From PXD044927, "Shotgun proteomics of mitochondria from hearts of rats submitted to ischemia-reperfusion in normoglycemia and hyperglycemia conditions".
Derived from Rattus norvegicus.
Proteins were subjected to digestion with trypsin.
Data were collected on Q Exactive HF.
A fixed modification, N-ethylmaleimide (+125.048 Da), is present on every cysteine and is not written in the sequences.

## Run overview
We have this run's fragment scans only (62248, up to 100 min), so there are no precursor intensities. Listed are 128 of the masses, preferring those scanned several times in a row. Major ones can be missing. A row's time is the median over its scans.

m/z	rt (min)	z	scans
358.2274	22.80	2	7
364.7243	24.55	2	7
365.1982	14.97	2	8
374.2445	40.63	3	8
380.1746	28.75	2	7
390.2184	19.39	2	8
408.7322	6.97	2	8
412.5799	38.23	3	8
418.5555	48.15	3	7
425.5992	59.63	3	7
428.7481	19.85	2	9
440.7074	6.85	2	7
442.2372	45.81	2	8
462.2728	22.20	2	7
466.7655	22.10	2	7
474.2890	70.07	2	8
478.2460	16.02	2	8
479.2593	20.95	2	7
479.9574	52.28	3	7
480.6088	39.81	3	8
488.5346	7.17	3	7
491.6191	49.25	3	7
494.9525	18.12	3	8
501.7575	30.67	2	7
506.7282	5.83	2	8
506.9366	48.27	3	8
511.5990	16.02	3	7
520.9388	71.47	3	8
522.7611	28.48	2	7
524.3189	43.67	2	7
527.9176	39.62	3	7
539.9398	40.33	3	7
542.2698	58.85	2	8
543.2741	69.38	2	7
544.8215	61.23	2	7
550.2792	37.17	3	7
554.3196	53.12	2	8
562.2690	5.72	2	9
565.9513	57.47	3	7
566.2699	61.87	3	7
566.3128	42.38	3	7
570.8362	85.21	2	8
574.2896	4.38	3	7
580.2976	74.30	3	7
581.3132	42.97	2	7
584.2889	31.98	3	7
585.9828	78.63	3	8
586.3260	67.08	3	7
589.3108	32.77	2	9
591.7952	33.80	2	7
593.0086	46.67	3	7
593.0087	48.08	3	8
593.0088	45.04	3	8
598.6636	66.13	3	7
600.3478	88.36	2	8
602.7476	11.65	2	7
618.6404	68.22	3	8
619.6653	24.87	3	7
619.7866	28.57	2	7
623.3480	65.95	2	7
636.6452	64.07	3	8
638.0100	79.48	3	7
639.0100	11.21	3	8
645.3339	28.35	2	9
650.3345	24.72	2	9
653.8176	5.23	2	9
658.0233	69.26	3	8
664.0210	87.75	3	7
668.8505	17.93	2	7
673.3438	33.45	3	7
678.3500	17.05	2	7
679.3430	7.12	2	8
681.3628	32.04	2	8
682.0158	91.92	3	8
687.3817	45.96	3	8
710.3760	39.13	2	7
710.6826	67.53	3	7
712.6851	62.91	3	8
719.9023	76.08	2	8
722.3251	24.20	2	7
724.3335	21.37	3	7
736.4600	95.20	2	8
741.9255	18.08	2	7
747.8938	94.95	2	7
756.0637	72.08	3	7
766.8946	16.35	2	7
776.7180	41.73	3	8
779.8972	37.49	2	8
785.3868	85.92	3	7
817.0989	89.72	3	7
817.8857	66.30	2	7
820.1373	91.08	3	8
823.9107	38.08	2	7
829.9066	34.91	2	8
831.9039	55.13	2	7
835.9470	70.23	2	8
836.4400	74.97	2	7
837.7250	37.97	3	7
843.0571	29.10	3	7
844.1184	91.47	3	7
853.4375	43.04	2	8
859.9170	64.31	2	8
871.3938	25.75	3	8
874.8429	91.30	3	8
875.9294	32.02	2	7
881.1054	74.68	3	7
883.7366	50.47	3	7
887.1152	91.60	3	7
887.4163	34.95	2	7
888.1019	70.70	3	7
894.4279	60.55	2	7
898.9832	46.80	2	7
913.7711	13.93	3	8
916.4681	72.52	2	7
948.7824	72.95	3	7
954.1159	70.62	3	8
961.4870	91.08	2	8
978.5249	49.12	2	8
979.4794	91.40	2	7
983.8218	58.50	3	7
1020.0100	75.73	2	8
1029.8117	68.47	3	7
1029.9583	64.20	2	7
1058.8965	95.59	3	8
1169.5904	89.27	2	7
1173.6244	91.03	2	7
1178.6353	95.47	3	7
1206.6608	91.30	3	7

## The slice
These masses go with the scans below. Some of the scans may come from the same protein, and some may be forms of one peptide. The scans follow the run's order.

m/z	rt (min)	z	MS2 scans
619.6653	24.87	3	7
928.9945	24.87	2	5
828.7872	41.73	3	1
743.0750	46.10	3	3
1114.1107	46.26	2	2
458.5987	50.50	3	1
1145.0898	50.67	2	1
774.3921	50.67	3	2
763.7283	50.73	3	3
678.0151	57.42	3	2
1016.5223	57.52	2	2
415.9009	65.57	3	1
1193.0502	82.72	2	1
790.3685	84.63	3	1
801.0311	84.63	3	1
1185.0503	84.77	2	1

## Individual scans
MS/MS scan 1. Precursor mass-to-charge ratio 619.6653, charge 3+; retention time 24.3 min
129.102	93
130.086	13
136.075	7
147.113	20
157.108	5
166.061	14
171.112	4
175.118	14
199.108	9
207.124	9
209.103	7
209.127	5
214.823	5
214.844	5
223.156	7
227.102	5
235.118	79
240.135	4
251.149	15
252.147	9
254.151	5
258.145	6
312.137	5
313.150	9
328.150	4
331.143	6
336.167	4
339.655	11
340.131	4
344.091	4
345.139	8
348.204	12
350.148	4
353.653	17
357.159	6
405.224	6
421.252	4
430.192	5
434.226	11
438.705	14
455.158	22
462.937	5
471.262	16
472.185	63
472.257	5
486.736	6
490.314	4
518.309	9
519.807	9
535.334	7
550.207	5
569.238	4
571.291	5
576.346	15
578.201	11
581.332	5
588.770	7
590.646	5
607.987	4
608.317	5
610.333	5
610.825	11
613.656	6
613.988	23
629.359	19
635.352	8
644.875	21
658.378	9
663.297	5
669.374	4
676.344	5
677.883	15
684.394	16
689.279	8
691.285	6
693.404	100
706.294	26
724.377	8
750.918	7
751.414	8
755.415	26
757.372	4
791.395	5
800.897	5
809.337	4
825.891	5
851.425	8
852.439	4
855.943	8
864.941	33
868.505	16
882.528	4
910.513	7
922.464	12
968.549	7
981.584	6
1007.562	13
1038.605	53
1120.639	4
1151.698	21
Possible peptides:
#1 KCDPHIGLLHR[Dimethyl]GTEK: 0.85
Annotated peaks: y1-H2O+ = 129.102 | y1-NH3+ = 130.086 | y1+ = 147.113 | int(IG) = 171.112 | int(PH-CO) = 207.124 | y4-NH3++ = 209.103 | int(HI-CO) = 223.156 | int(PH) = 235.118 | int(HI) = 251.149 | y2-H2O+ = 258.145 | b2-NH3+ = 340.131 | int(CD) = 344.091 | b5-NH3++ = 345.139 | int(PHI) = 348.204 | int(DPH) = 350.148 | b5++ = 353.653 | b2+ = 357.159 | int(PHIG) = 405.224 | b7-NH3++ = 430.192 | y4+ = 434.226 | b7++ = 438.705 | b3-NH3+ = 455.158 | b3+ = 472.185 | b8-NH3++ = 486.736 | int(PHIGL) = 518.309 | y9++ = 519.807 | b4+ = 569.238 | y10++ = 576.346 | int(CDPH) = 578.201 | parent-H2O+++ = 613.656 | parent-NH3+++ = 613.988 | y11++ = 644.875 | y12-H2O++ = 684.394 | b5-NH3+ = 689.279 | y12++ = 693.404 | b5+ = 706.294 | y13++ = 750.918 | y13++ 13C = 751.414 | y6+ = 755.415 | b14++ = 855.943 | y14++ = 864.941 | y7+ = 868.505 | y8+ = 981.584 | y9+ = 1038.605 | y10+ = 1151.698

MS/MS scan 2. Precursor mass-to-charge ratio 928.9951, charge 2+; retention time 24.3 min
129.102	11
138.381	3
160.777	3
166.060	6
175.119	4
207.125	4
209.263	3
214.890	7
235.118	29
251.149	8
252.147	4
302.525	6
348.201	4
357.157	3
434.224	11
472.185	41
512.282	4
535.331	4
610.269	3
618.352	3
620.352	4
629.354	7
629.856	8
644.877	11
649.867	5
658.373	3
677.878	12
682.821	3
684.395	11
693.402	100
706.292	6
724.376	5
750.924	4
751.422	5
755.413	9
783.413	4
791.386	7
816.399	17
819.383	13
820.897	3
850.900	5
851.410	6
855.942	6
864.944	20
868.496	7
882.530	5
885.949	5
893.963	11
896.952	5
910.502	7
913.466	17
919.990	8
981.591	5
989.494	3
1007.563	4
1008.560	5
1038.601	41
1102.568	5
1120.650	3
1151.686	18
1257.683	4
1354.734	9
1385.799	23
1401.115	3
Same neutral mass as scan 1, at another charge and at about the same time. Recurring here: that scan's y7+, y8+, y9+, y10+, y11++, y12++, y13++ and y14++.
Possible peptides:
#1 KCDPHIGLLHR[Dimethyl]GTEK: 0.90
Annotated peaks: y1-H2O+ = 129.102 | int(PH-CO) = 207.125 | int(PH) = 235.118 | int(HI) = 251.149 | int(PHI) = 348.201 | b2+ = 357.157 | y4+ = 434.224 | b3+ = 472.185 | y5+ = 618.352 | y11++ = 644.877 | y12-H2O++ = 684.395 | y12++ = 693.402 | b5+ = 706.292 | y13++ = 750.924 | y13++ 13C = 751.422 | y6+ = 755.413 | a6+ = 791.386 | b6+ = 819.383 | b14++ = 855.942 | y14++ = 864.944 | y7+ = 868.496 | parent-H2O++ = 919.990 | y8+ = 981.591 | b8+ = 989.494 | y9+ = 1038.601 | b9+ = 1102.568 | y10+ = 1151.686 | y12+ = 1385.799

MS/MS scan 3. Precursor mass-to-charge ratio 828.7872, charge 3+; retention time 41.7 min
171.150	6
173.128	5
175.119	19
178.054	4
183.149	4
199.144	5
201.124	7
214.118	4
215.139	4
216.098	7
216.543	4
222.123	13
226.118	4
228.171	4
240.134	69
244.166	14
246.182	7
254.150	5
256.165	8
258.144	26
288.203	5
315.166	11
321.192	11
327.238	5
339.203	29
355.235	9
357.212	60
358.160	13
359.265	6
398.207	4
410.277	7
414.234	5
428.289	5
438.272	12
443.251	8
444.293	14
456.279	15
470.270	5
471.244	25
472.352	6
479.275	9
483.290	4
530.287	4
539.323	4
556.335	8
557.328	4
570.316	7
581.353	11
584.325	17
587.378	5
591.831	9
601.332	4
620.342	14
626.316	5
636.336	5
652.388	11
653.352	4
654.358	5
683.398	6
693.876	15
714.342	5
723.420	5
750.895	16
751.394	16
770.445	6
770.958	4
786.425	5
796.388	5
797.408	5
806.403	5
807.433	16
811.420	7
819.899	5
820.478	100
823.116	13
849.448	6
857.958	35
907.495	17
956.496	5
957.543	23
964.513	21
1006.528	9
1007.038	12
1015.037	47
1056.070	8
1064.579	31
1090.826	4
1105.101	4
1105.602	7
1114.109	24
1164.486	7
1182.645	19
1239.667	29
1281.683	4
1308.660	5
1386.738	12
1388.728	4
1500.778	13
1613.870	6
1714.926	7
Possible peptides:
#1 EKVVTNVTLNFGPQHPAAHGVLR: 0.99
Annotated peaks: int(VV-CO) = 171.150 | int(VT-CO) = 173.128 | y1+ = 175.119 | int(VV) = 199.144 | int(VT) = 201.124 | int(NV) = 214.118 | int(TL) = 215.139 | int(TN) = 216.098 | int(PQ) = 226.118 | int(KV) = 228.171 | b2-H2O+ = 240.134 | b2+ = 258.144 | y2+ = 288.203 | int(VTN) = 315.166 | int(KVV) = 327.238 | b3-H2O+ = 339.203 | b3+ = 357.212 | int(VVTN) = 414.234 | a4+ = 428.289 | b4-H2O+ = 438.272 | y4+ = 444.293 | b4+ = 456.279 | y9++ = 479.275 | b5-H2O+ = 539.323 | b5+ = 557.328 | y5+ = 581.353 | y11++ = 591.831 | y12++ = 620.342 | y6+ = 652.388 | b6-H2O+ = 653.352 | b6-NH3+ = 654.358 | y13++ = 693.876 | y7+ = 723.420 | y14++ = 750.895 | y14++ 13C = 751.394 | b7+ = 770.445 | y15++ = 807.433 | y8+ = 820.478 | parent-NH3+++ = 823.116 | y16-NH3++ = 849.448 | y16++ = 857.958 | y17++ = 907.495 | y9+ = 957.543 | y18++ = 964.513 | y19-NH3++ = 1006.528 | y19-NH3++ 13C = 1007.038 | y19++ = 1015.037 | y20-NH3++ = 1056.070 | y20++ = 1064.579 | y21-H2O++ = 1105.101 | y21-NH3++ = 1105.602 | y21++ = 1114.109 | y11+ = 1182.645 | y12+ = 1239.667 | y13+ = 1386.738 | y14+ = 1500.778 | y15+ = 1613.870 | y16+ = 1714.926

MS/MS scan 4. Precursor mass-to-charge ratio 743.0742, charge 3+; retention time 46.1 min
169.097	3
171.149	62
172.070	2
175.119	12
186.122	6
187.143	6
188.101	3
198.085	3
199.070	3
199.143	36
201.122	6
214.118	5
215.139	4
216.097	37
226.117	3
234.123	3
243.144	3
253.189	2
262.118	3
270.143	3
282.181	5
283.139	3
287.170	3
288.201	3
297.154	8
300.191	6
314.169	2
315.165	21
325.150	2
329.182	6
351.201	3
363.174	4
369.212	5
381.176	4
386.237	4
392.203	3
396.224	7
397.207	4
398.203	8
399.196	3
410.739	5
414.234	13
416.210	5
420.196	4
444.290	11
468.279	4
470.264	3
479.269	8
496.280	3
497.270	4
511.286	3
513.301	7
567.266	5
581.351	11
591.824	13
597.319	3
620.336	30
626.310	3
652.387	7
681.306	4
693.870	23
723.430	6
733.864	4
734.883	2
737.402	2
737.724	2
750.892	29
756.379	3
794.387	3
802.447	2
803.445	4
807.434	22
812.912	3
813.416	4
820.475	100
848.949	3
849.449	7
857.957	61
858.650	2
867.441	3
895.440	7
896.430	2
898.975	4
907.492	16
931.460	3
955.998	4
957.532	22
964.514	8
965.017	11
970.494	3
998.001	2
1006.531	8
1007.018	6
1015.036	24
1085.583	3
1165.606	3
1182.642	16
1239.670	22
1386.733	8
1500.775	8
Compared with scan 3, this peptide measures about 257.14 Da lighter. The peaks in common include scan 3's y13++, y14+, y14++, y15++, y16++, y17++, y18++ and y19++. Moved by the same mass: that scan's b4+ to 199.143 (b2+ here), b5+ to 300.191 (b3+ here), b7+ to 513.301 (b5+ here).
Possible peptides:
#1 VVTNVTLNFGPQHPAAHGVLR: 0.99
Annotated peaks: int(PA) = 169.097 | a2+ = 171.149 | y1+ = 175.119 | int(NV-CO) = 186.122 | int(TL-CO) = 187.143 | int(TN-CO) = 188.101 | int(TN-H2O) = 198.085 | b2+ = 199.143 | int(VT) = 201.122 | int(NV) = 214.118 | int(TL) = 215.139 | int(TN) = 216.097 | int(PQ) = 226.117 | int(NF-CO) = 234.123 | int(NF) = 262.118 | b3-H2O+ = 282.181 | int(GPQ) = 283.139 | y2+ = 288.201 | int(VTN-H2O) = 297.154 | b3+ = 300.191 | int(VTN) = 315.165 | int(TLN) = 329.182 | int(PQH) = 363.174 | a4+ = 386.237 | b4-H2O+ = 396.224 | b4-NH3+ = 397.207 | y8++ = 410.739 | b4+ = 414.234 | int(TNVT) = 416.210 | int(GPQH) = 420.196 | y4+ = 444.290 | y9++ = 479.269 | b5-NH3+ = 496.280 | b5+ = 513.301 | y5+ = 581.351 | y11++ = 591.824 | b6-NH3+ = 597.319 | y12++ = 620.336 | y6+ = 652.387 | y13++ = 693.870 | y7+ = 723.430 | parent-NH3+++ = 737.402 | y14++ = 750.892 | y8-NH3+ = 803.445 | y15++ = 807.434 | y8+ = 820.475 | y16-H2O++ = 848.949 | y16-NH3++ = 849.449 | y16++ = 857.957 | y17-NH3++ = 898.975 | y17++ = 907.492 | y18-NH3++ = 955.998 | y9+ = 957.532 | y18++ = 964.514 | y18++ 13C = 965.017 | y19-NH3++ = 1006.531 | y19++ = 1015.036 | y10+ = 1085.583 | y11+ = 1182.642 | y12+ = 1239.670 | y13+ = 1386.733 | y14+ = 1500.775

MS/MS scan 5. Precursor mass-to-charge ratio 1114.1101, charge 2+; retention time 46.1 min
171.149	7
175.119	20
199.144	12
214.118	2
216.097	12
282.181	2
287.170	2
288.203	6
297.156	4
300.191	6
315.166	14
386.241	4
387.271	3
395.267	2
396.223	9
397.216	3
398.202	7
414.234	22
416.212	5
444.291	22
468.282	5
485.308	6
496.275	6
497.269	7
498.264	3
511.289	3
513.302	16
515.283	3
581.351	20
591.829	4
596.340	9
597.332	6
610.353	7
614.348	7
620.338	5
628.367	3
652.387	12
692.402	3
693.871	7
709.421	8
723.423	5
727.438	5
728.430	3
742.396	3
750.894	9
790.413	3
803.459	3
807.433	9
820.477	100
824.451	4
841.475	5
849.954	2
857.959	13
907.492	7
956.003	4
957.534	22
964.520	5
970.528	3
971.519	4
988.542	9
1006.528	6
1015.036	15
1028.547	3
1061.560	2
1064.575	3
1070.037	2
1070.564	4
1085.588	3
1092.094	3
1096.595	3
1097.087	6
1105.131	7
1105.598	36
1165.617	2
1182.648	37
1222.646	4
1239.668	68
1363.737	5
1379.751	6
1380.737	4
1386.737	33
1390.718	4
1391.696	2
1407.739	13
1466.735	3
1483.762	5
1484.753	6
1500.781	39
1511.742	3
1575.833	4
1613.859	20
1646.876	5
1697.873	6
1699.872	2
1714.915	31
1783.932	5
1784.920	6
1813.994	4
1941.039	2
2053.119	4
The same neutral mass as scan 4, at another charge and at about the same time. Shared peaks include scan 4's y13++, y14+, y14++, y15++, y16++, y17++, y18++ and y19++.
Possible peptides:
#1 VVTNVTLNFGPQHPAAHGVLR: 0.99
Annotated peaks: a2+ = 171.149 | y1+ = 175.119 | b2+ = 199.144 | int(NV) = 214.118 | int(TN) = 216.097 | b3-H2O+ = 282.181 | y2+ = 288.203 | int(VTN-H2O) = 297.156 | b3+ = 300.191 | int(VTN) = 315.166 | a4+ = 386.241 | y3+ = 387.271 | b4-H2O+ = 396.223 | b4+ = 414.234 | int(TNVT) = 416.212 | y4+ = 444.291 | a5+ = 485.308 | b5-NH3+ = 496.275 | b5+ = 513.302 | y5+ = 581.351 | y11++ = 591.829 | b6-H2O+ = 596.340 | b6-NH3+ = 597.332 | b6+ = 614.348 | y12++ = 620.338 | y6+ = 652.387 | y13++ = 693.871 | b7-H2O+ = 709.421 | y7+ = 723.423 | b7+ = 727.438 | y14++ = 750.894 | y8-NH3+ = 803.459 | y15++ = 807.433 | y8+ = 820.477 | b8-NH3+ = 824.451 | b8+ = 841.475 | y16++ = 857.959 | y17++ = 907.492 | y18-NH3++ = 956.003 | y9+ = 957.534 | y18++ = 964.520 | b9-NH3+ = 971.519 | b9+ = 988.542 | y19-NH3++ = 1006.528 | y19++ = 1015.036 | b10-NH3+ = 1028.547 | y20++ = 1064.575 | y10+ = 1085.588 | parent-NH3++ = 1105.598 | y11-NH3+ = 1165.617 | y11+ = 1182.648 | y12-NH3+ = 1222.646 | y12+ = 1239.668 | y13+ = 1386.737 | b13-NH3+ = 1390.718 | b13+ = 1407.739 | y14-NH3+ = 1483.762 | y14-NH3+ 13C = 1484.753 | y14+ = 1500.781 | b15+ = 1575.833 | y15+ = 1613.859 | b16+ = 1646.876 | y16-NH3+ = 1697.873 | y16+ = 1714.915 | b17+ = 1783.932 | b17+ 13C = 1784.920 | y17+ = 1813.994 | b20+ = 2053.119

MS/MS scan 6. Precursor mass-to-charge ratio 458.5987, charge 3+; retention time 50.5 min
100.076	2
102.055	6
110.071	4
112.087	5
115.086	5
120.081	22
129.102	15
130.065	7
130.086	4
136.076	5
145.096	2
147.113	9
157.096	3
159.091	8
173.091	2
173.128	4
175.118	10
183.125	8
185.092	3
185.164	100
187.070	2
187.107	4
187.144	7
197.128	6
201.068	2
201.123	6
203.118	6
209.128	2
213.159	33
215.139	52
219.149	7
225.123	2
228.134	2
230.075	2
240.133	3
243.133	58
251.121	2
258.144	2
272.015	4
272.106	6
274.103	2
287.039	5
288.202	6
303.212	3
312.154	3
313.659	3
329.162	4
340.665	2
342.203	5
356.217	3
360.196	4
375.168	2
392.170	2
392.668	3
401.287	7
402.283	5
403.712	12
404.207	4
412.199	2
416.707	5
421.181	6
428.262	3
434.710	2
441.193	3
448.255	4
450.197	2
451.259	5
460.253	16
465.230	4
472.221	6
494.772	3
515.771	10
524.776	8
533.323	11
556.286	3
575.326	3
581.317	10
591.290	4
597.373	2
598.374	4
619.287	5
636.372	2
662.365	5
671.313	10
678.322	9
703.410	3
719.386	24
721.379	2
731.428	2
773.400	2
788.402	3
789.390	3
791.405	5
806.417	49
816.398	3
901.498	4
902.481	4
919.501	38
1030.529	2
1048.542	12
Possible peptides:
#1 LVLELSGEMVRK: 0.99
Annotated peaks: imm(E) = 102.055 | imm(R-NH3) = 112.087 | y1-H2O+ = 129.102 | y1-NH3+ = 130.086 | y1+ = 147.113 | int(LS-CO) = 173.128 | a2+ = 185.164 | int(GE) = 187.070 | int(LS) = 201.123 | b2+ = 213.159 | int(LE-CO) = 215.139 | int(LE-H2O) = 225.123 | int(LSG-H2O) = 240.133 | int(LE) = 243.133 | int(LSG) = 258.144 | int(SGE) = 274.103 | y2+ = 303.212 | int(VLE) = 342.203 | int(LEL) = 356.217 | y6++ = 360.196 | y3+ = 402.283 | y7++ = 403.712 | y8++ = 460.253 | y9-H2O++ = 515.771 | y9++ = 524.776 | y4+ = 533.323 | y10++ = 581.317 | y5+ = 662.365 | y6+ = 719.386 | y7-H2O+ = 788.402 | y7-NH3+ = 789.390 | y7+ = 806.417 | y8-H2O+ = 901.498 | y8-NH3+ = 902.481 | y8+ = 919.501 | y9-H2O+ = 1030.529 | y9+ = 1048.542

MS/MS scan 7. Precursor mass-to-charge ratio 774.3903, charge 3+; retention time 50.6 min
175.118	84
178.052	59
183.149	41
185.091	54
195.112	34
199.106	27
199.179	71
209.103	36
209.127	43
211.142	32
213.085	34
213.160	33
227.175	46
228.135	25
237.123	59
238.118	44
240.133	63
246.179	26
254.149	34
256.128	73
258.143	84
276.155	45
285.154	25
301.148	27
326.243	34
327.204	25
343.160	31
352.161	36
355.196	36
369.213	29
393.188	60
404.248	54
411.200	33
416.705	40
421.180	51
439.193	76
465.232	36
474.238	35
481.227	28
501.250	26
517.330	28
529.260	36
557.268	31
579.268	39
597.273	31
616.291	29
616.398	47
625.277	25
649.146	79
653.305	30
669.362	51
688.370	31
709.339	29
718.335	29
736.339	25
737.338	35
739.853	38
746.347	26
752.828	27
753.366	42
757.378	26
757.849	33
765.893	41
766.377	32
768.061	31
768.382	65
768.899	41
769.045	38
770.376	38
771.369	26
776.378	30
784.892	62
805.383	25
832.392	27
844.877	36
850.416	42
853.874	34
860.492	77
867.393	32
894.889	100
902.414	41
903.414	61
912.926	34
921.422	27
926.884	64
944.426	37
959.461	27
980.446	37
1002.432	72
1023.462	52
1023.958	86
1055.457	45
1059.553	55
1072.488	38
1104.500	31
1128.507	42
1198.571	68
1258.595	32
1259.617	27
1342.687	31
Possible peptides:
#1 ETAHWKPPPW[Dioxidation]NDVDVLKEK: 0.85
Annotated peaks: b2-H2O+ = 213.085 | y2-H2O+ = 258.143 | y2+ = 276.155 | y3+ = 404.248 | a4+ = 411.200 | b7-H2O++ = 416.705 | b4-H2O+ = 421.180 | b4+ = 439.193 | b8-H2O++ = 465.232 | b8++ = 474.238 | y4+ = 517.330 | a5+ = 597.273 | y5+ = 616.398 | b5+ = 625.277 | b6-NH3+ = 736.339 | b12-H2O++ = 737.338 | b12++ = 746.347 | b6+ = 753.366 | parent-H2O+++ = 768.382 | y13-NH3++ = 776.378 | y13++ = 784.892 | b7-H2O+ = 832.392 | b14-NH3++ = 844.877 | b7+ = 850.416 | b16++ = 959.461 | y9+ = 1059.553 | y10-H2O+ = 1259.617

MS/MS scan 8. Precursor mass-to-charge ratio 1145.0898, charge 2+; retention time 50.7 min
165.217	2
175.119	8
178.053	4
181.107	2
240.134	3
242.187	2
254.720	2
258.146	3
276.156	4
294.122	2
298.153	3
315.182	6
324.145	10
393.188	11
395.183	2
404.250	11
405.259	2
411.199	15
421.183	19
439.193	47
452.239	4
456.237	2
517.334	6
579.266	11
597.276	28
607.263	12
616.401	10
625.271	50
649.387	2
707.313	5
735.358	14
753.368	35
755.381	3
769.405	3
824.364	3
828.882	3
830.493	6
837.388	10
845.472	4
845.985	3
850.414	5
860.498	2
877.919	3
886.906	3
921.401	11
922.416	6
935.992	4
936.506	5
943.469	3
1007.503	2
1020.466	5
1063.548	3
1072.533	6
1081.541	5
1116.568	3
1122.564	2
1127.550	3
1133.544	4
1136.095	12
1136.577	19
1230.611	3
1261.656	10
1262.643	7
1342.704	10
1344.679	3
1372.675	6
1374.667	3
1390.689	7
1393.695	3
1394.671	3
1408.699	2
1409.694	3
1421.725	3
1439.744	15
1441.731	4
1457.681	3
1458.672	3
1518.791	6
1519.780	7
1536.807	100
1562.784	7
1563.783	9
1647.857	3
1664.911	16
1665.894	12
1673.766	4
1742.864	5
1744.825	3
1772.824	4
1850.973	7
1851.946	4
Compared with scan 7, the neutral mass is about 31.98 Da lighter. Recurring here: scan 7's b4+, b5+, b6+, b7+, y2+, y3+, y4+ and y5+. Shifted by that mass, divided by the ion's charge: that scan's b16++ to 943.469.
Possible peptides:
#1 ETAHWKPPPWNDVDVLKEK: 0.99
Annotated peaks: int(LK) = 242.187 | y2-H2O+ = 258.146 | y2+ = 276.156 | int(WK) = 315.182 | int(HW) = 324.145 | int(AHW) = 395.183 | y3+ = 404.250 | a4+ = 411.199 | b4-H2O+ = 421.183 | b4+ = 439.193 | int(HWK) = 452.239 | y4+ = 517.334 | a5+ = 597.276 | b5-H2O+ = 607.263 | y5+ = 616.401 | b5+ = 625.271 | int(PPPWND) = 707.313 | b6-H2O+ = 735.358 | b6+ = 753.368 | b14-NH3++ = 828.882 | y7+ = 830.493 | b14++ = 837.388 | b7+ = 850.414 | b15-H2O++ = 877.919 | b15++ = 886.906 | b16++ = 943.469 | b17++ = 1007.503 | parent-H2O++ = 1136.095 | parent-NH3++ = 1136.577 | b10+ = 1230.611 | y11+ = 1342.704 | y12-H2O+ = 1421.725 | y12+ = 1439.744 | y13-H2O+ = 1518.791 | y13-NH3+ = 1519.780 | y13+ = 1536.807 | y14-NH3+ = 1647.857 | y14+ = 1664.911 | b14+ = 1673.766 | b15+ = 1772.824 | y15+ = 1850.973

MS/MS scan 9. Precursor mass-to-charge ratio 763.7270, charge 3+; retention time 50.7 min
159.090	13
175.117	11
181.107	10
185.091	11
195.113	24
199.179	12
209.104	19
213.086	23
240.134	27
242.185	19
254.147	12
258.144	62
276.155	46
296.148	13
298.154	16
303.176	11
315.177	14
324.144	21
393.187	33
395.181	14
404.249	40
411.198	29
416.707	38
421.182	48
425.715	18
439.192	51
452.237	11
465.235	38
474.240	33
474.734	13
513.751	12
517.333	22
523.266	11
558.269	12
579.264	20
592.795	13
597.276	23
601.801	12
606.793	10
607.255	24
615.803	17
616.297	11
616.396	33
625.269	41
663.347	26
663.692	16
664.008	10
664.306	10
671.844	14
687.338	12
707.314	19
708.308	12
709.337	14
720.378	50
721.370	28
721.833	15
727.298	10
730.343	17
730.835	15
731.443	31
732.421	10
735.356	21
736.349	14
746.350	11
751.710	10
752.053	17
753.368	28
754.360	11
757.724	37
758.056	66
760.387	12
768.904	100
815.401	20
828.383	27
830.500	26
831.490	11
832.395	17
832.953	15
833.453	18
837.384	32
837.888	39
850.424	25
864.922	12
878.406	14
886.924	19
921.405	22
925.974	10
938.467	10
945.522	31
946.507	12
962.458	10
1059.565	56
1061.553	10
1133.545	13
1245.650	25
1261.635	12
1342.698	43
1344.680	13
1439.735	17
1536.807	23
The same neutral mass as scan 8, in a different charge state and at about the same time. Recurring here: that scan's y2+, y3+, y4+, y5+, y7+, y11+, y12+ and y13+.
Possible peptides:
#1 ETAHWKPPPWNDVDVLKEK: 0.99
Annotated peaks: imm(W) = 159.090 | int(AH-CO) = 181.107 | int(PP) = 195.113 | int(AH) = 209.104 | b2-H2O+ = 213.086 | int(LK) = 242.185 | y2-H2O+ = 258.144 | y2+ = 276.155 | int(HW-CO) = 296.148 | int(HW) = 324.144 | int(AHW) = 395.181 | y3+ = 404.249 | a4+ = 411.198 | b7-H2O++ = 416.707 | b4-H2O+ = 421.182 | b7++ = 425.715 | b4+ = 439.192 | int(HWK) = 452.237 | b8-H2O++ = 465.235 | b8++ = 474.240 | b9-H2O++ = 513.751 | y4+ = 517.333 | a5+ = 597.276 | b10-H2O++ = 606.793 | b5-H2O+ = 607.255 | b10++ = 615.803 | y5+ = 616.396 | b5+ = 625.269 | y11-NH3++ = 663.347 | b11-NH3++ = 664.306 | y11++ = 671.844 | int(PPPWND) = 707.314 | y12++ = 720.378 | b12-NH3++ = 721.833 | int(PWNDVD) = 727.298 | b12++ = 730.343 | y6+ = 731.443 | b6-H2O+ = 735.356 | b6-NH3+ = 736.349 | b6+ = 753.368 | parent-H2O+++ = 757.724 | parent-NH3+++ = 758.056 | y13-NH3++ = 760.387 | y13++ = 768.904 | b14-H2O++ = 828.383 | y7+ = 830.500 | b7-H2O+ = 832.395 | y14++ = 832.953 | y14++ 13C = 833.453 | b14++ = 837.384 | b14++ 13C = 837.888 | b7+ = 850.424 | b15-NH3++ = 878.406 | b15++ = 886.924 | y8+ = 945.522 | y9+ = 1059.565 | y10+ = 1245.650 | y11+ = 1342.698 | y12+ = 1439.735 | y13+ = 1536.807

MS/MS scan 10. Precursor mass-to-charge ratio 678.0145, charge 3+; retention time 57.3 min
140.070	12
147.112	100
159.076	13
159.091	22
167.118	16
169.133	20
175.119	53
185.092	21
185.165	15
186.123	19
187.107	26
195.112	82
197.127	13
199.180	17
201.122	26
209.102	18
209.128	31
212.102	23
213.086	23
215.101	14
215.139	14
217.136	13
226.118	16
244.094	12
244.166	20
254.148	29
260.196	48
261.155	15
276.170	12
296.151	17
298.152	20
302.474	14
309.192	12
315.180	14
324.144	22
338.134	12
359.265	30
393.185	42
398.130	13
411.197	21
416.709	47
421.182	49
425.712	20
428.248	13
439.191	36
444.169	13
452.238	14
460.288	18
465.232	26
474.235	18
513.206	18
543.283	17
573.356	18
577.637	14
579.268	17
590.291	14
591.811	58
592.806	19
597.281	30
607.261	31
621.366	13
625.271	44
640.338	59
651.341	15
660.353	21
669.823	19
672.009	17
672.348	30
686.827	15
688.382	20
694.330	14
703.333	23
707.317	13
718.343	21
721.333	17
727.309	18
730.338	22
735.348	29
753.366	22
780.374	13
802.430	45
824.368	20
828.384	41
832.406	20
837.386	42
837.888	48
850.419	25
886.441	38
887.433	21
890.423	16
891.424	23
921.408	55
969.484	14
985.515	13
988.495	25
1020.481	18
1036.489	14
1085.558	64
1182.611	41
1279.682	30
Against scan 9, the neutral mass is about 257.14 Da lighter. Recurring here: that scan's b4+, b5+, b6+, b7+, b7++, b8++, b12++ and b14++. Moved by the same mass: that scan's y3+ to 147.112 (y1+ here), y4+ to 260.196 (y2+ here), y5+ to 359.265 (y3+ here), y7+ to 573.356 (y5+ here), y8+ to 688.382 (y6+ here).
Possible peptides:
#1 ETAHWKPPPWNDVDVLK: 0.99
Annotated peaks: y1+ = 147.112 | imm(W) = 159.091 | int(PP-CO) = 167.118 | int(DV-CO) = 187.107 | int(PP) = 195.112 | int(AH) = 209.102 | b2-H2O+ = 213.086 | int(DV) = 215.101 | y2+ = 260.196 | int(HW-CO) = 296.151 | int(WK) = 315.180 | int(HW) = 324.144 | y3+ = 359.265 | a4+ = 411.197 | b7-H2O++ = 416.709 | b4-H2O+ = 421.182 | b7++ = 425.712 | b4+ = 439.191 | int(NDVD) = 444.169 | int(HWK) = 452.238 | b8-H2O++ = 465.232 | b8++ = 474.235 | int(PWND) = 513.206 | y9++ = 543.283 | y5+ = 573.356 | y14+++ = 577.637 | y10++ = 591.811 | b5-H2O+ = 607.261 | b5+ = 625.271 | y11++ = 640.338 | parent-H2O+++ = 672.009 | parent-H2O+++ 13C = 672.348 | y6+ = 688.382 | int(PPPWND) = 707.317 | b12-H2O++ = 721.333 | b12++ = 730.338 | b6-H2O+ = 735.348 | b6+ = 753.366 | y7+ = 802.430 | b14-H2O++ = 828.384 | b7-H2O+ = 832.406 | b14++ = 837.386 | b14++ 13C = 837.888 | b7+ = 850.419 | y8+ = 988.495 | y9+ = 1085.558 | y10+ = 1182.611

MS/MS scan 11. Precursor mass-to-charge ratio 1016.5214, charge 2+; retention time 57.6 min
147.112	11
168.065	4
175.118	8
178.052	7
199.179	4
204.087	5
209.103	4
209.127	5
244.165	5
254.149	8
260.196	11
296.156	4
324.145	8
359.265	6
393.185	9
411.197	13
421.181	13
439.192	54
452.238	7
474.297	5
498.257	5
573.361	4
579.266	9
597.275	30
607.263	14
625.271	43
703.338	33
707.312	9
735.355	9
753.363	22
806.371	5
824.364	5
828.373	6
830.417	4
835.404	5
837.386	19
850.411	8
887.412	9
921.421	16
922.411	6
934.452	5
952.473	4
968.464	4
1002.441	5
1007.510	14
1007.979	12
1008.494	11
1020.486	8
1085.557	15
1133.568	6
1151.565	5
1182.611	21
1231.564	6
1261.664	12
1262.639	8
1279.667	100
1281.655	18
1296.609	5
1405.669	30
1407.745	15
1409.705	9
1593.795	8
The same neutral mass as scan 10, at another charge and at about the same time. The peaks in common include scan 10's b7+, b14++, y1+, y2+, y3+, y5+, y9+ and y10+.
Possible peptides:
#1 ETAHWKPPPWNDVDVLK: 0.99
Annotated peaks: y1+ = 147.112 | int(AH) = 209.103 | y2+ = 260.196 | int(HW) = 324.145 | y3+ = 359.265 | a4+ = 411.197 | b4-H2O+ = 421.181 | b4+ = 439.192 | int(HWK) = 452.238 | y4+ = 474.297 | y5+ = 573.361 | a5+ = 597.275 | b5-H2O+ = 607.263 | b5+ = 625.271 | int(PPPWND) = 707.312 | b6-H2O+ = 735.355 | b6+ = 753.363 | b14-H2O++ = 828.373 | b14++ = 837.386 | b7+ = 850.411 | b16-H2O++ = 934.452 | parent-H2O++ = 1007.510 | y9+ = 1085.557 | y10+ = 1182.611 | y11-H2O+ = 1261.664 | y11-NH3+ = 1262.639 | y11+ = 1279.667 | y12+ = 1407.745

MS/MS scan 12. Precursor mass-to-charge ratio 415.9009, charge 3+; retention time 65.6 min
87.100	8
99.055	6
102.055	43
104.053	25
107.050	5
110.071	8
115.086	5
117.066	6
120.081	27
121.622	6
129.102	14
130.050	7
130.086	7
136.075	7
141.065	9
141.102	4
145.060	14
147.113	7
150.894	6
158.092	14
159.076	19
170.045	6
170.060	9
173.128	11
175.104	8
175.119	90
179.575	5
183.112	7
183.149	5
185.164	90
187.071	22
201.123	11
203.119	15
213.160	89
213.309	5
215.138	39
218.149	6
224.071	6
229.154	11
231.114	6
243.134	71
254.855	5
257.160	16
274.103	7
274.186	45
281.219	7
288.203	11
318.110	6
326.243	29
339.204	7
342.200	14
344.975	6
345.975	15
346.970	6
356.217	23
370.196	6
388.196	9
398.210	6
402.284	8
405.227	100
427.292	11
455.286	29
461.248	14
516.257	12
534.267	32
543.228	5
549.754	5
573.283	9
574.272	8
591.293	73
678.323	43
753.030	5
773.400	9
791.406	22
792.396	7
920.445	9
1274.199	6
Compared with scan 6, the neutral mass is about 128.09 Da lighter. Shared peaks include scan 6's b2+. Moved by the same mass: scan 6's y2+ to 175.119 (y1+ here), y3+ to 274.186 (y2+ here), y4+ to 405.227 (y3+ here), y5+ to 534.267 (y4+ here), y6+ to 591.293 (y5+ here).
Possible peptides:
#1 LVLELSGEMVR: 0.99
Annotated peaks: imm(E) = 102.055 | imm(M) = 104.053 | int(SG-CO) = 117.066 | int(SG) = 145.060 | y1-NH3+ = 158.092 | int(GE-CO) = 159.076 | int(LS-CO) = 173.128 | y1+ = 175.119 | int(LS-H2O) = 183.112 | a2+ = 185.164 | int(GE) = 187.071 | int(LS) = 201.123 | y3++ = 203.119 | b2+ = 213.160 | int(LE-CO) = 215.138 | int(MV) = 231.114 | int(LE) = 243.134 | y2-NH3+ = 257.160 | int(SGE) = 274.103 | y2+ = 274.186 | int(GEM) = 318.110 | b3+ = 326.243 | int(VLE) = 342.200 | int(LEL) = 356.217 | y3+ = 405.227 | a4+ = 427.292 | b4+ = 455.286 | y4-H2O+ = 516.257 | y4+ = 534.267 | y5-H2O+ = 573.283 | y5+ = 591.293 | y6+ = 678.323 | y7-H2O+ = 773.400 | y7+ = 791.406 | y8+ = 920.445

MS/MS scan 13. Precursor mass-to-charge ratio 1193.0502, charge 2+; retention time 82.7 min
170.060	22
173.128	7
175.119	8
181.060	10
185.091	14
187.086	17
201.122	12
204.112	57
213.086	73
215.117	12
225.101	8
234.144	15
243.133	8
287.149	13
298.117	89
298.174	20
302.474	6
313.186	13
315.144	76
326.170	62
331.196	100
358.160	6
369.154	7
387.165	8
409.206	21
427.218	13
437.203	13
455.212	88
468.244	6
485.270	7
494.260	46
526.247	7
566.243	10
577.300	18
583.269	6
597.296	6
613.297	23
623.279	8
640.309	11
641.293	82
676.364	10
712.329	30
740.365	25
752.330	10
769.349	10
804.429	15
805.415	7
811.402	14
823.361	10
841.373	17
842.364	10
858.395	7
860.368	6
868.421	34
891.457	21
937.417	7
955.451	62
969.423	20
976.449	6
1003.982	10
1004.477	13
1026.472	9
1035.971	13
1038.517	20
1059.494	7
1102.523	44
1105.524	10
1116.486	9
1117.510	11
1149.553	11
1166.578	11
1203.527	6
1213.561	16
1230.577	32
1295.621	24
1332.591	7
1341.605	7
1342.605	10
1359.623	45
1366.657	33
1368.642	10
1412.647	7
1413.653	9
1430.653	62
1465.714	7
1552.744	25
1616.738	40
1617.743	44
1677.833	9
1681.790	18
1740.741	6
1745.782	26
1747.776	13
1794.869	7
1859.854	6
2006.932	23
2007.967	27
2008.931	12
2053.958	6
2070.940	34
Possible peptides:
#1 WQPDIEWAEQFSGAVM[Oxidation]YPSK: 0.99
Annotated peaks: int(PS) = 185.091 | int(PD) = 213.086 | y2+ = 234.144 | int(IE) = 243.133 | a2+ = 287.149 | b2-NH3+ = 298.117 | y3-H2O+ = 313.186 | b2+ = 315.144 | int(PDI) = 326.170 | y3+ = 331.196 | int(DIE) = 358.160 | int(EWA-H2O) = 369.154 | int(EWA) = 387.165 | int(PDIE) = 455.212 | y4+ = 494.260 | y5-CH4SO+ = 577.300 | b5-NH3+ = 623.279 | b5+ = 640.309 | y5+ = 641.293 | y6-CH4SO+ = 676.364 | int(PDIEWA) = 712.329 | y6+ = 740.365 | b6-NH3+ = 752.330 | b6+ = 769.349 | y8-CH4SO+ = 804.429 | y7+ = 811.402 | y8+ = 868.421 | y9-CH4SO+ = 891.457 | b7-H2O+ = 937.417 | y9+ = 955.451 | y18-CH4SO++ = 1003.982 | y18-CH4SO++ 13C = 1004.477 | b8+ = 1026.472 | y18++ = 1035.971 | y10-CH4SO+ = 1038.517 | y10+ = 1102.523 | y11-CH4SO+ = 1166.578 | y11-NH3+ = 1213.561 | y11+ = 1230.577 | y12-CH4SO+ = 1295.621 | y12-H2O+ = 1341.605 | y12-NH3+ = 1342.605 | y12+ = 1359.623 | y13-CH4SO+ = 1366.657 | y14-CH4SO+ = 1552.744 | y14+ = 1616.738 | y14+ 13C = 1617.743 | y15-CH4SO+ = 1681.790 | y15+ = 1745.782 | y16-CH4SO+ = 1794.869 | y18-CH4SO+ = 2006.932 | y18+ = 2070.940

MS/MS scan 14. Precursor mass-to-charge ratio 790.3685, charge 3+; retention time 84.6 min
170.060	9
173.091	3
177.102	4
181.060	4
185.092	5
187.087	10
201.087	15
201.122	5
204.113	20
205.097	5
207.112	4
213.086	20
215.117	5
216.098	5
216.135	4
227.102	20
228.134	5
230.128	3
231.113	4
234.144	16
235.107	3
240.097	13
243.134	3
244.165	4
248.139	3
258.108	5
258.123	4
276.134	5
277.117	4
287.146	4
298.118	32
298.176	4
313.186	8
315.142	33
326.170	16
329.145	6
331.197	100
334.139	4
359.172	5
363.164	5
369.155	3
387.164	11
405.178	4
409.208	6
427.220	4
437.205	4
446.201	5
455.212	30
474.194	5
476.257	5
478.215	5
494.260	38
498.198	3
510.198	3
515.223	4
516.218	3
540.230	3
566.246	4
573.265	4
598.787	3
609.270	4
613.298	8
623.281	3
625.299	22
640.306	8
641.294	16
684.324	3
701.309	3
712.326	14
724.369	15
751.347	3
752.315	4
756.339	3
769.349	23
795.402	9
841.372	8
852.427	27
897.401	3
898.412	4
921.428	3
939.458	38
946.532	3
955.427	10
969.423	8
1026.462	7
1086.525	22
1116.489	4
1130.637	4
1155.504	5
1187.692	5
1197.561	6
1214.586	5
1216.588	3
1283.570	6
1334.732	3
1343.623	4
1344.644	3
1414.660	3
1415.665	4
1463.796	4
Relative to scan 13, the neutral mass is about 16.00 Da lighter. The peaks in common include scan 13's b2+, b5+, b6+, b8+, y2+, y3+ and y4+. Shifted by that mass: that scan's y5+ to 625.299, y6+ to 724.369, y7+ to 795.402, y8+ to 852.427, y9+ to 939.458.
Possible peptides:
#1 WQPDIEWAEQFSGAVMYPSK: 0.99
Annotated peaks: int(AE-CO) = 173.091 | int(PS) = 185.092 | int(AE) = 201.087 | int(FS-CO) = 207.112 | int(PD) = 213.086 | int(SGA) = 216.098 | y2-H2O+ = 216.135 | int(GAV) = 228.134 | int(WA-CO) = 230.128 | int(VM) = 231.113 | y2+ = 234.144 | int(FS) = 235.107 | int(EQ-H2O) = 240.097 | int(IE) = 243.134 | int(QF-CO) = 248.139 | int(EQ) = 258.108 | int(WA) = 258.123 | int(QF) = 276.134 | a2+ = 287.146 | b2-NH3+ = 298.118 | y3-H2O+ = 313.186 | b2+ = 315.142 | int(PDI) = 326.170 | int(AEQ) = 329.145 | y3+ = 331.197 | int(GAVM) = 359.172 | int(QFS) = 363.164 | int(EWA-H2O) = 369.155 | int(EWA) = 387.164 | int(EQF) = 405.178 | int(PDIE) = 455.212 | y4+ = 494.260 | b4-NH3+ = 510.198 | int(WAEQ) = 515.223 | y11-H2O++ = 598.787 | b5-NH3+ = 623.281 | y5+ = 625.299 | b5+ = 640.306 | int(PDIEW) = 641.294 | int(PDIEWA) = 712.326 | y6+ = 724.369 | b6-H2O+ = 751.347 | b6-NH3+ = 752.315 | b6+ = 769.349 | y7+ = 795.402 | y8+ = 852.427 | y9+ = 939.458 | b7+ = 955.427 | b8+ = 1026.462 | y10+ = 1086.525 | b9+ = 1155.504 | y11-NH3+ = 1197.561 | y11+ = 1214.586 | b10+ = 1283.570 | y12+ = 1343.623 | y13+ = 1414.660 | y13+ 13C = 1415.665

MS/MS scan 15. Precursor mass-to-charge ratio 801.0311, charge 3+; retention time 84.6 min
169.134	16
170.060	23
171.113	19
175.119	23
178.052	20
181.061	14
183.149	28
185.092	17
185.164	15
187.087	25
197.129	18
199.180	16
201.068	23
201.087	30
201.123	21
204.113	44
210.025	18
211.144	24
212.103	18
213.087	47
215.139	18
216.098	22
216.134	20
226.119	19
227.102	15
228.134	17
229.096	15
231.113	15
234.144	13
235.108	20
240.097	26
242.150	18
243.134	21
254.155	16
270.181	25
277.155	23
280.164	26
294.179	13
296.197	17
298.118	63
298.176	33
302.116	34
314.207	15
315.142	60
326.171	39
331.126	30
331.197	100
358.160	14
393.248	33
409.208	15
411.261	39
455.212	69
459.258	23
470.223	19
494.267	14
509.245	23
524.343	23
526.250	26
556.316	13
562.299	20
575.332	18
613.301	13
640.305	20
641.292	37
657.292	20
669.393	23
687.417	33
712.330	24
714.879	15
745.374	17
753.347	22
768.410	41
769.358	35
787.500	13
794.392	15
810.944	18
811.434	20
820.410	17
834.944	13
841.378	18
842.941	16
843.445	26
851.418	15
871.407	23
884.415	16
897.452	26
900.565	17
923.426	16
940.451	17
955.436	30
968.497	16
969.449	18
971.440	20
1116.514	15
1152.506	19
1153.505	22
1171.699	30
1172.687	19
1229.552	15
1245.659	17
Relative to scan 14, the neutral mass is about 31.99 Da heavier. Shared peaks include scan 14's b2+, b5+, b6+, b7+, y2+, y3+ and y4+. Moved by the same mass: that scan's y5+ to 657.292, y8+ to 884.415, y9+ to 971.440.
Possible peptides:
#1 WQPDIEWAEQFSGAVM[Dioxidation]YPSK: 0.85
Annotated peaks: y2-H2O+ = 216.134 | y2+ = 234.144 | b2-NH3+ = 298.118 | b2+ = 315.142 | y3+ = 331.197 | y4+ = 494.267 | b5+ = 640.305 | y5+ = 657.292 | b6+ = 769.358 | y8+ = 884.415 | b7+ = 955.436 | y9+ = 971.440 | y11-NH3+ = 1229.552

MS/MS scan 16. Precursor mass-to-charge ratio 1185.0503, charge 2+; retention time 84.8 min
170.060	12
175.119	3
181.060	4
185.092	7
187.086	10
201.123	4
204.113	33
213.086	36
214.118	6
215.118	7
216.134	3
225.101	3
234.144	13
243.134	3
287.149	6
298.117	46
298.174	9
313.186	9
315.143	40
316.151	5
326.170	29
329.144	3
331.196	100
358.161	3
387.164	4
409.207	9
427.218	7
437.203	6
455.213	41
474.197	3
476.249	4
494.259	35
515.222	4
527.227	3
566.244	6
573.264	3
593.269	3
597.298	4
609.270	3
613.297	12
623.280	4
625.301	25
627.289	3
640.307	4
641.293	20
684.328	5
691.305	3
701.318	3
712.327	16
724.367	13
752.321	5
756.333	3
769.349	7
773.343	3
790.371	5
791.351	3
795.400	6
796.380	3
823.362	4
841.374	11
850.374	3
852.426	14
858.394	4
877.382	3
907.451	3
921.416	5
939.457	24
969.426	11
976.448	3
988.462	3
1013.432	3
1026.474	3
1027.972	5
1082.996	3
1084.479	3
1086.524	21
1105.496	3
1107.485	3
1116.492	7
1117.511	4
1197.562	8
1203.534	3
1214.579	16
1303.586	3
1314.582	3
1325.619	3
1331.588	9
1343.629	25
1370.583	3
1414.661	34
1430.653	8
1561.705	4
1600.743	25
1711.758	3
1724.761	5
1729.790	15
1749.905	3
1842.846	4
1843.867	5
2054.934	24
Same neutral mass as scan 14, in a different charge state and at about the same time. Recurring here: that scan's y6+, y7+, y8+, y9+, y10+, y11+, y12+ and y13+.
Possible peptides:
#1 WQPDIEWAEQFSGAVMYPSK: 0.99
Annotated peaks: int(PS) = 185.092 | int(PD) = 213.086 | y2-H2O+ = 216.134 | y2+ = 234.144 | int(IE) = 243.134 | a2+ = 287.149 | b2-NH3+ = 298.117 | y3-H2O+ = 313.186 | b2+ = 315.143 | int(PDI) = 326.170 | int(AEQ) = 329.144 | y3+ = 331.196 | int(DIE) = 358.161 | int(EWA) = 387.164 | int(PDIE) = 455.213 | y4-H2O+ = 476.249 | y4+ = 494.259 | int(WAEQ) = 515.222 | b4+ = 527.227 | b5-NH3+ = 623.280 | y5+ = 625.301 | b5+ = 640.307 | int(PDIEW) = 641.293 | int(PDIEWA) = 712.327 | y6+ = 724.367 | b6-NH3+ = 752.321 | b6+ = 769.349 | y7+ = 795.400 | y8+ = 852.426 | y9+ = 939.457 | b8+ = 1026.474 | y18++ = 1027.972 | y19-H2O++ = 1082.996 | y10+ = 1086.524 | y11-NH3+ = 1197.562 | y11+ = 1214.579 | y12-H2O+ = 1325.619 | y12+ = 1343.629 | y13+ = 1414.661 | y14+ = 1600.743 | y15-H2O+ = 1711.758 | y15+ = 1729.790 | y18+ = 2054.934

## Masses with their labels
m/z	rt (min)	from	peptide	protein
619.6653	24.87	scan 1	KCDPHIGLLHR[Dimethyl]GTEK	Ndufs2
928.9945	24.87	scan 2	KCDPHIGLLHR[Dimethyl]GTEK	Ndufs2
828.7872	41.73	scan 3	EKVVTNVTLNFGPQHPAAHGVLR	Ndufs2
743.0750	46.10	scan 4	VVTNVTLNFGPQHPAAHGVLR	Ndufs2
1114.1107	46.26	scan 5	VVTNVTLNFGPQHPAAHGVLR	Ndufs2
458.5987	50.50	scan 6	LVLELSGEMVRK	Ndufs2
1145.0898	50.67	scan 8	ETAHWKPPPWNDVDVLKEK	Ndufs2
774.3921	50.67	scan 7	ETAHWKPPPW[Dioxidation]NDVDVLKEK	Ndufs2
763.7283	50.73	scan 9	ETAHWKPPPWNDVDVLKEK	Ndufs2
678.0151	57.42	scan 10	ETAHWKPPPWNDVDVLK	Ndufs2
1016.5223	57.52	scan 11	ETAHWKPPPWNDVDVLK	Ndufs2
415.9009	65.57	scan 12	LVLELSGEMVR	Ndufs2
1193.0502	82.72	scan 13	WQPDIEWAEQFSGAVM[Oxidation]YPSK	Ndufs2
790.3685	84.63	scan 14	WQPDIEWAEQFSGAVMYPSK	Ndufs2
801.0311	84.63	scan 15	WQPDIEWAEQFSGAVM[Dioxidation]YPSK	Ndufs2
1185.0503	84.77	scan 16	WQPDIEWAEQFSGAVMYPSK	Ndufs2

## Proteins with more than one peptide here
- Scans 1, 2, 3, 4, 5, 6, 7, 8, 9, 10, 11, 12, 13, 14, 15 and 16: 8 peptides of NADH dehydrogenase [ubiquinone] iron-sulfur protein 2, mitochondrial (Ndufs2, Q641Y2). These scans cover residues 37-122 of its 463 residues.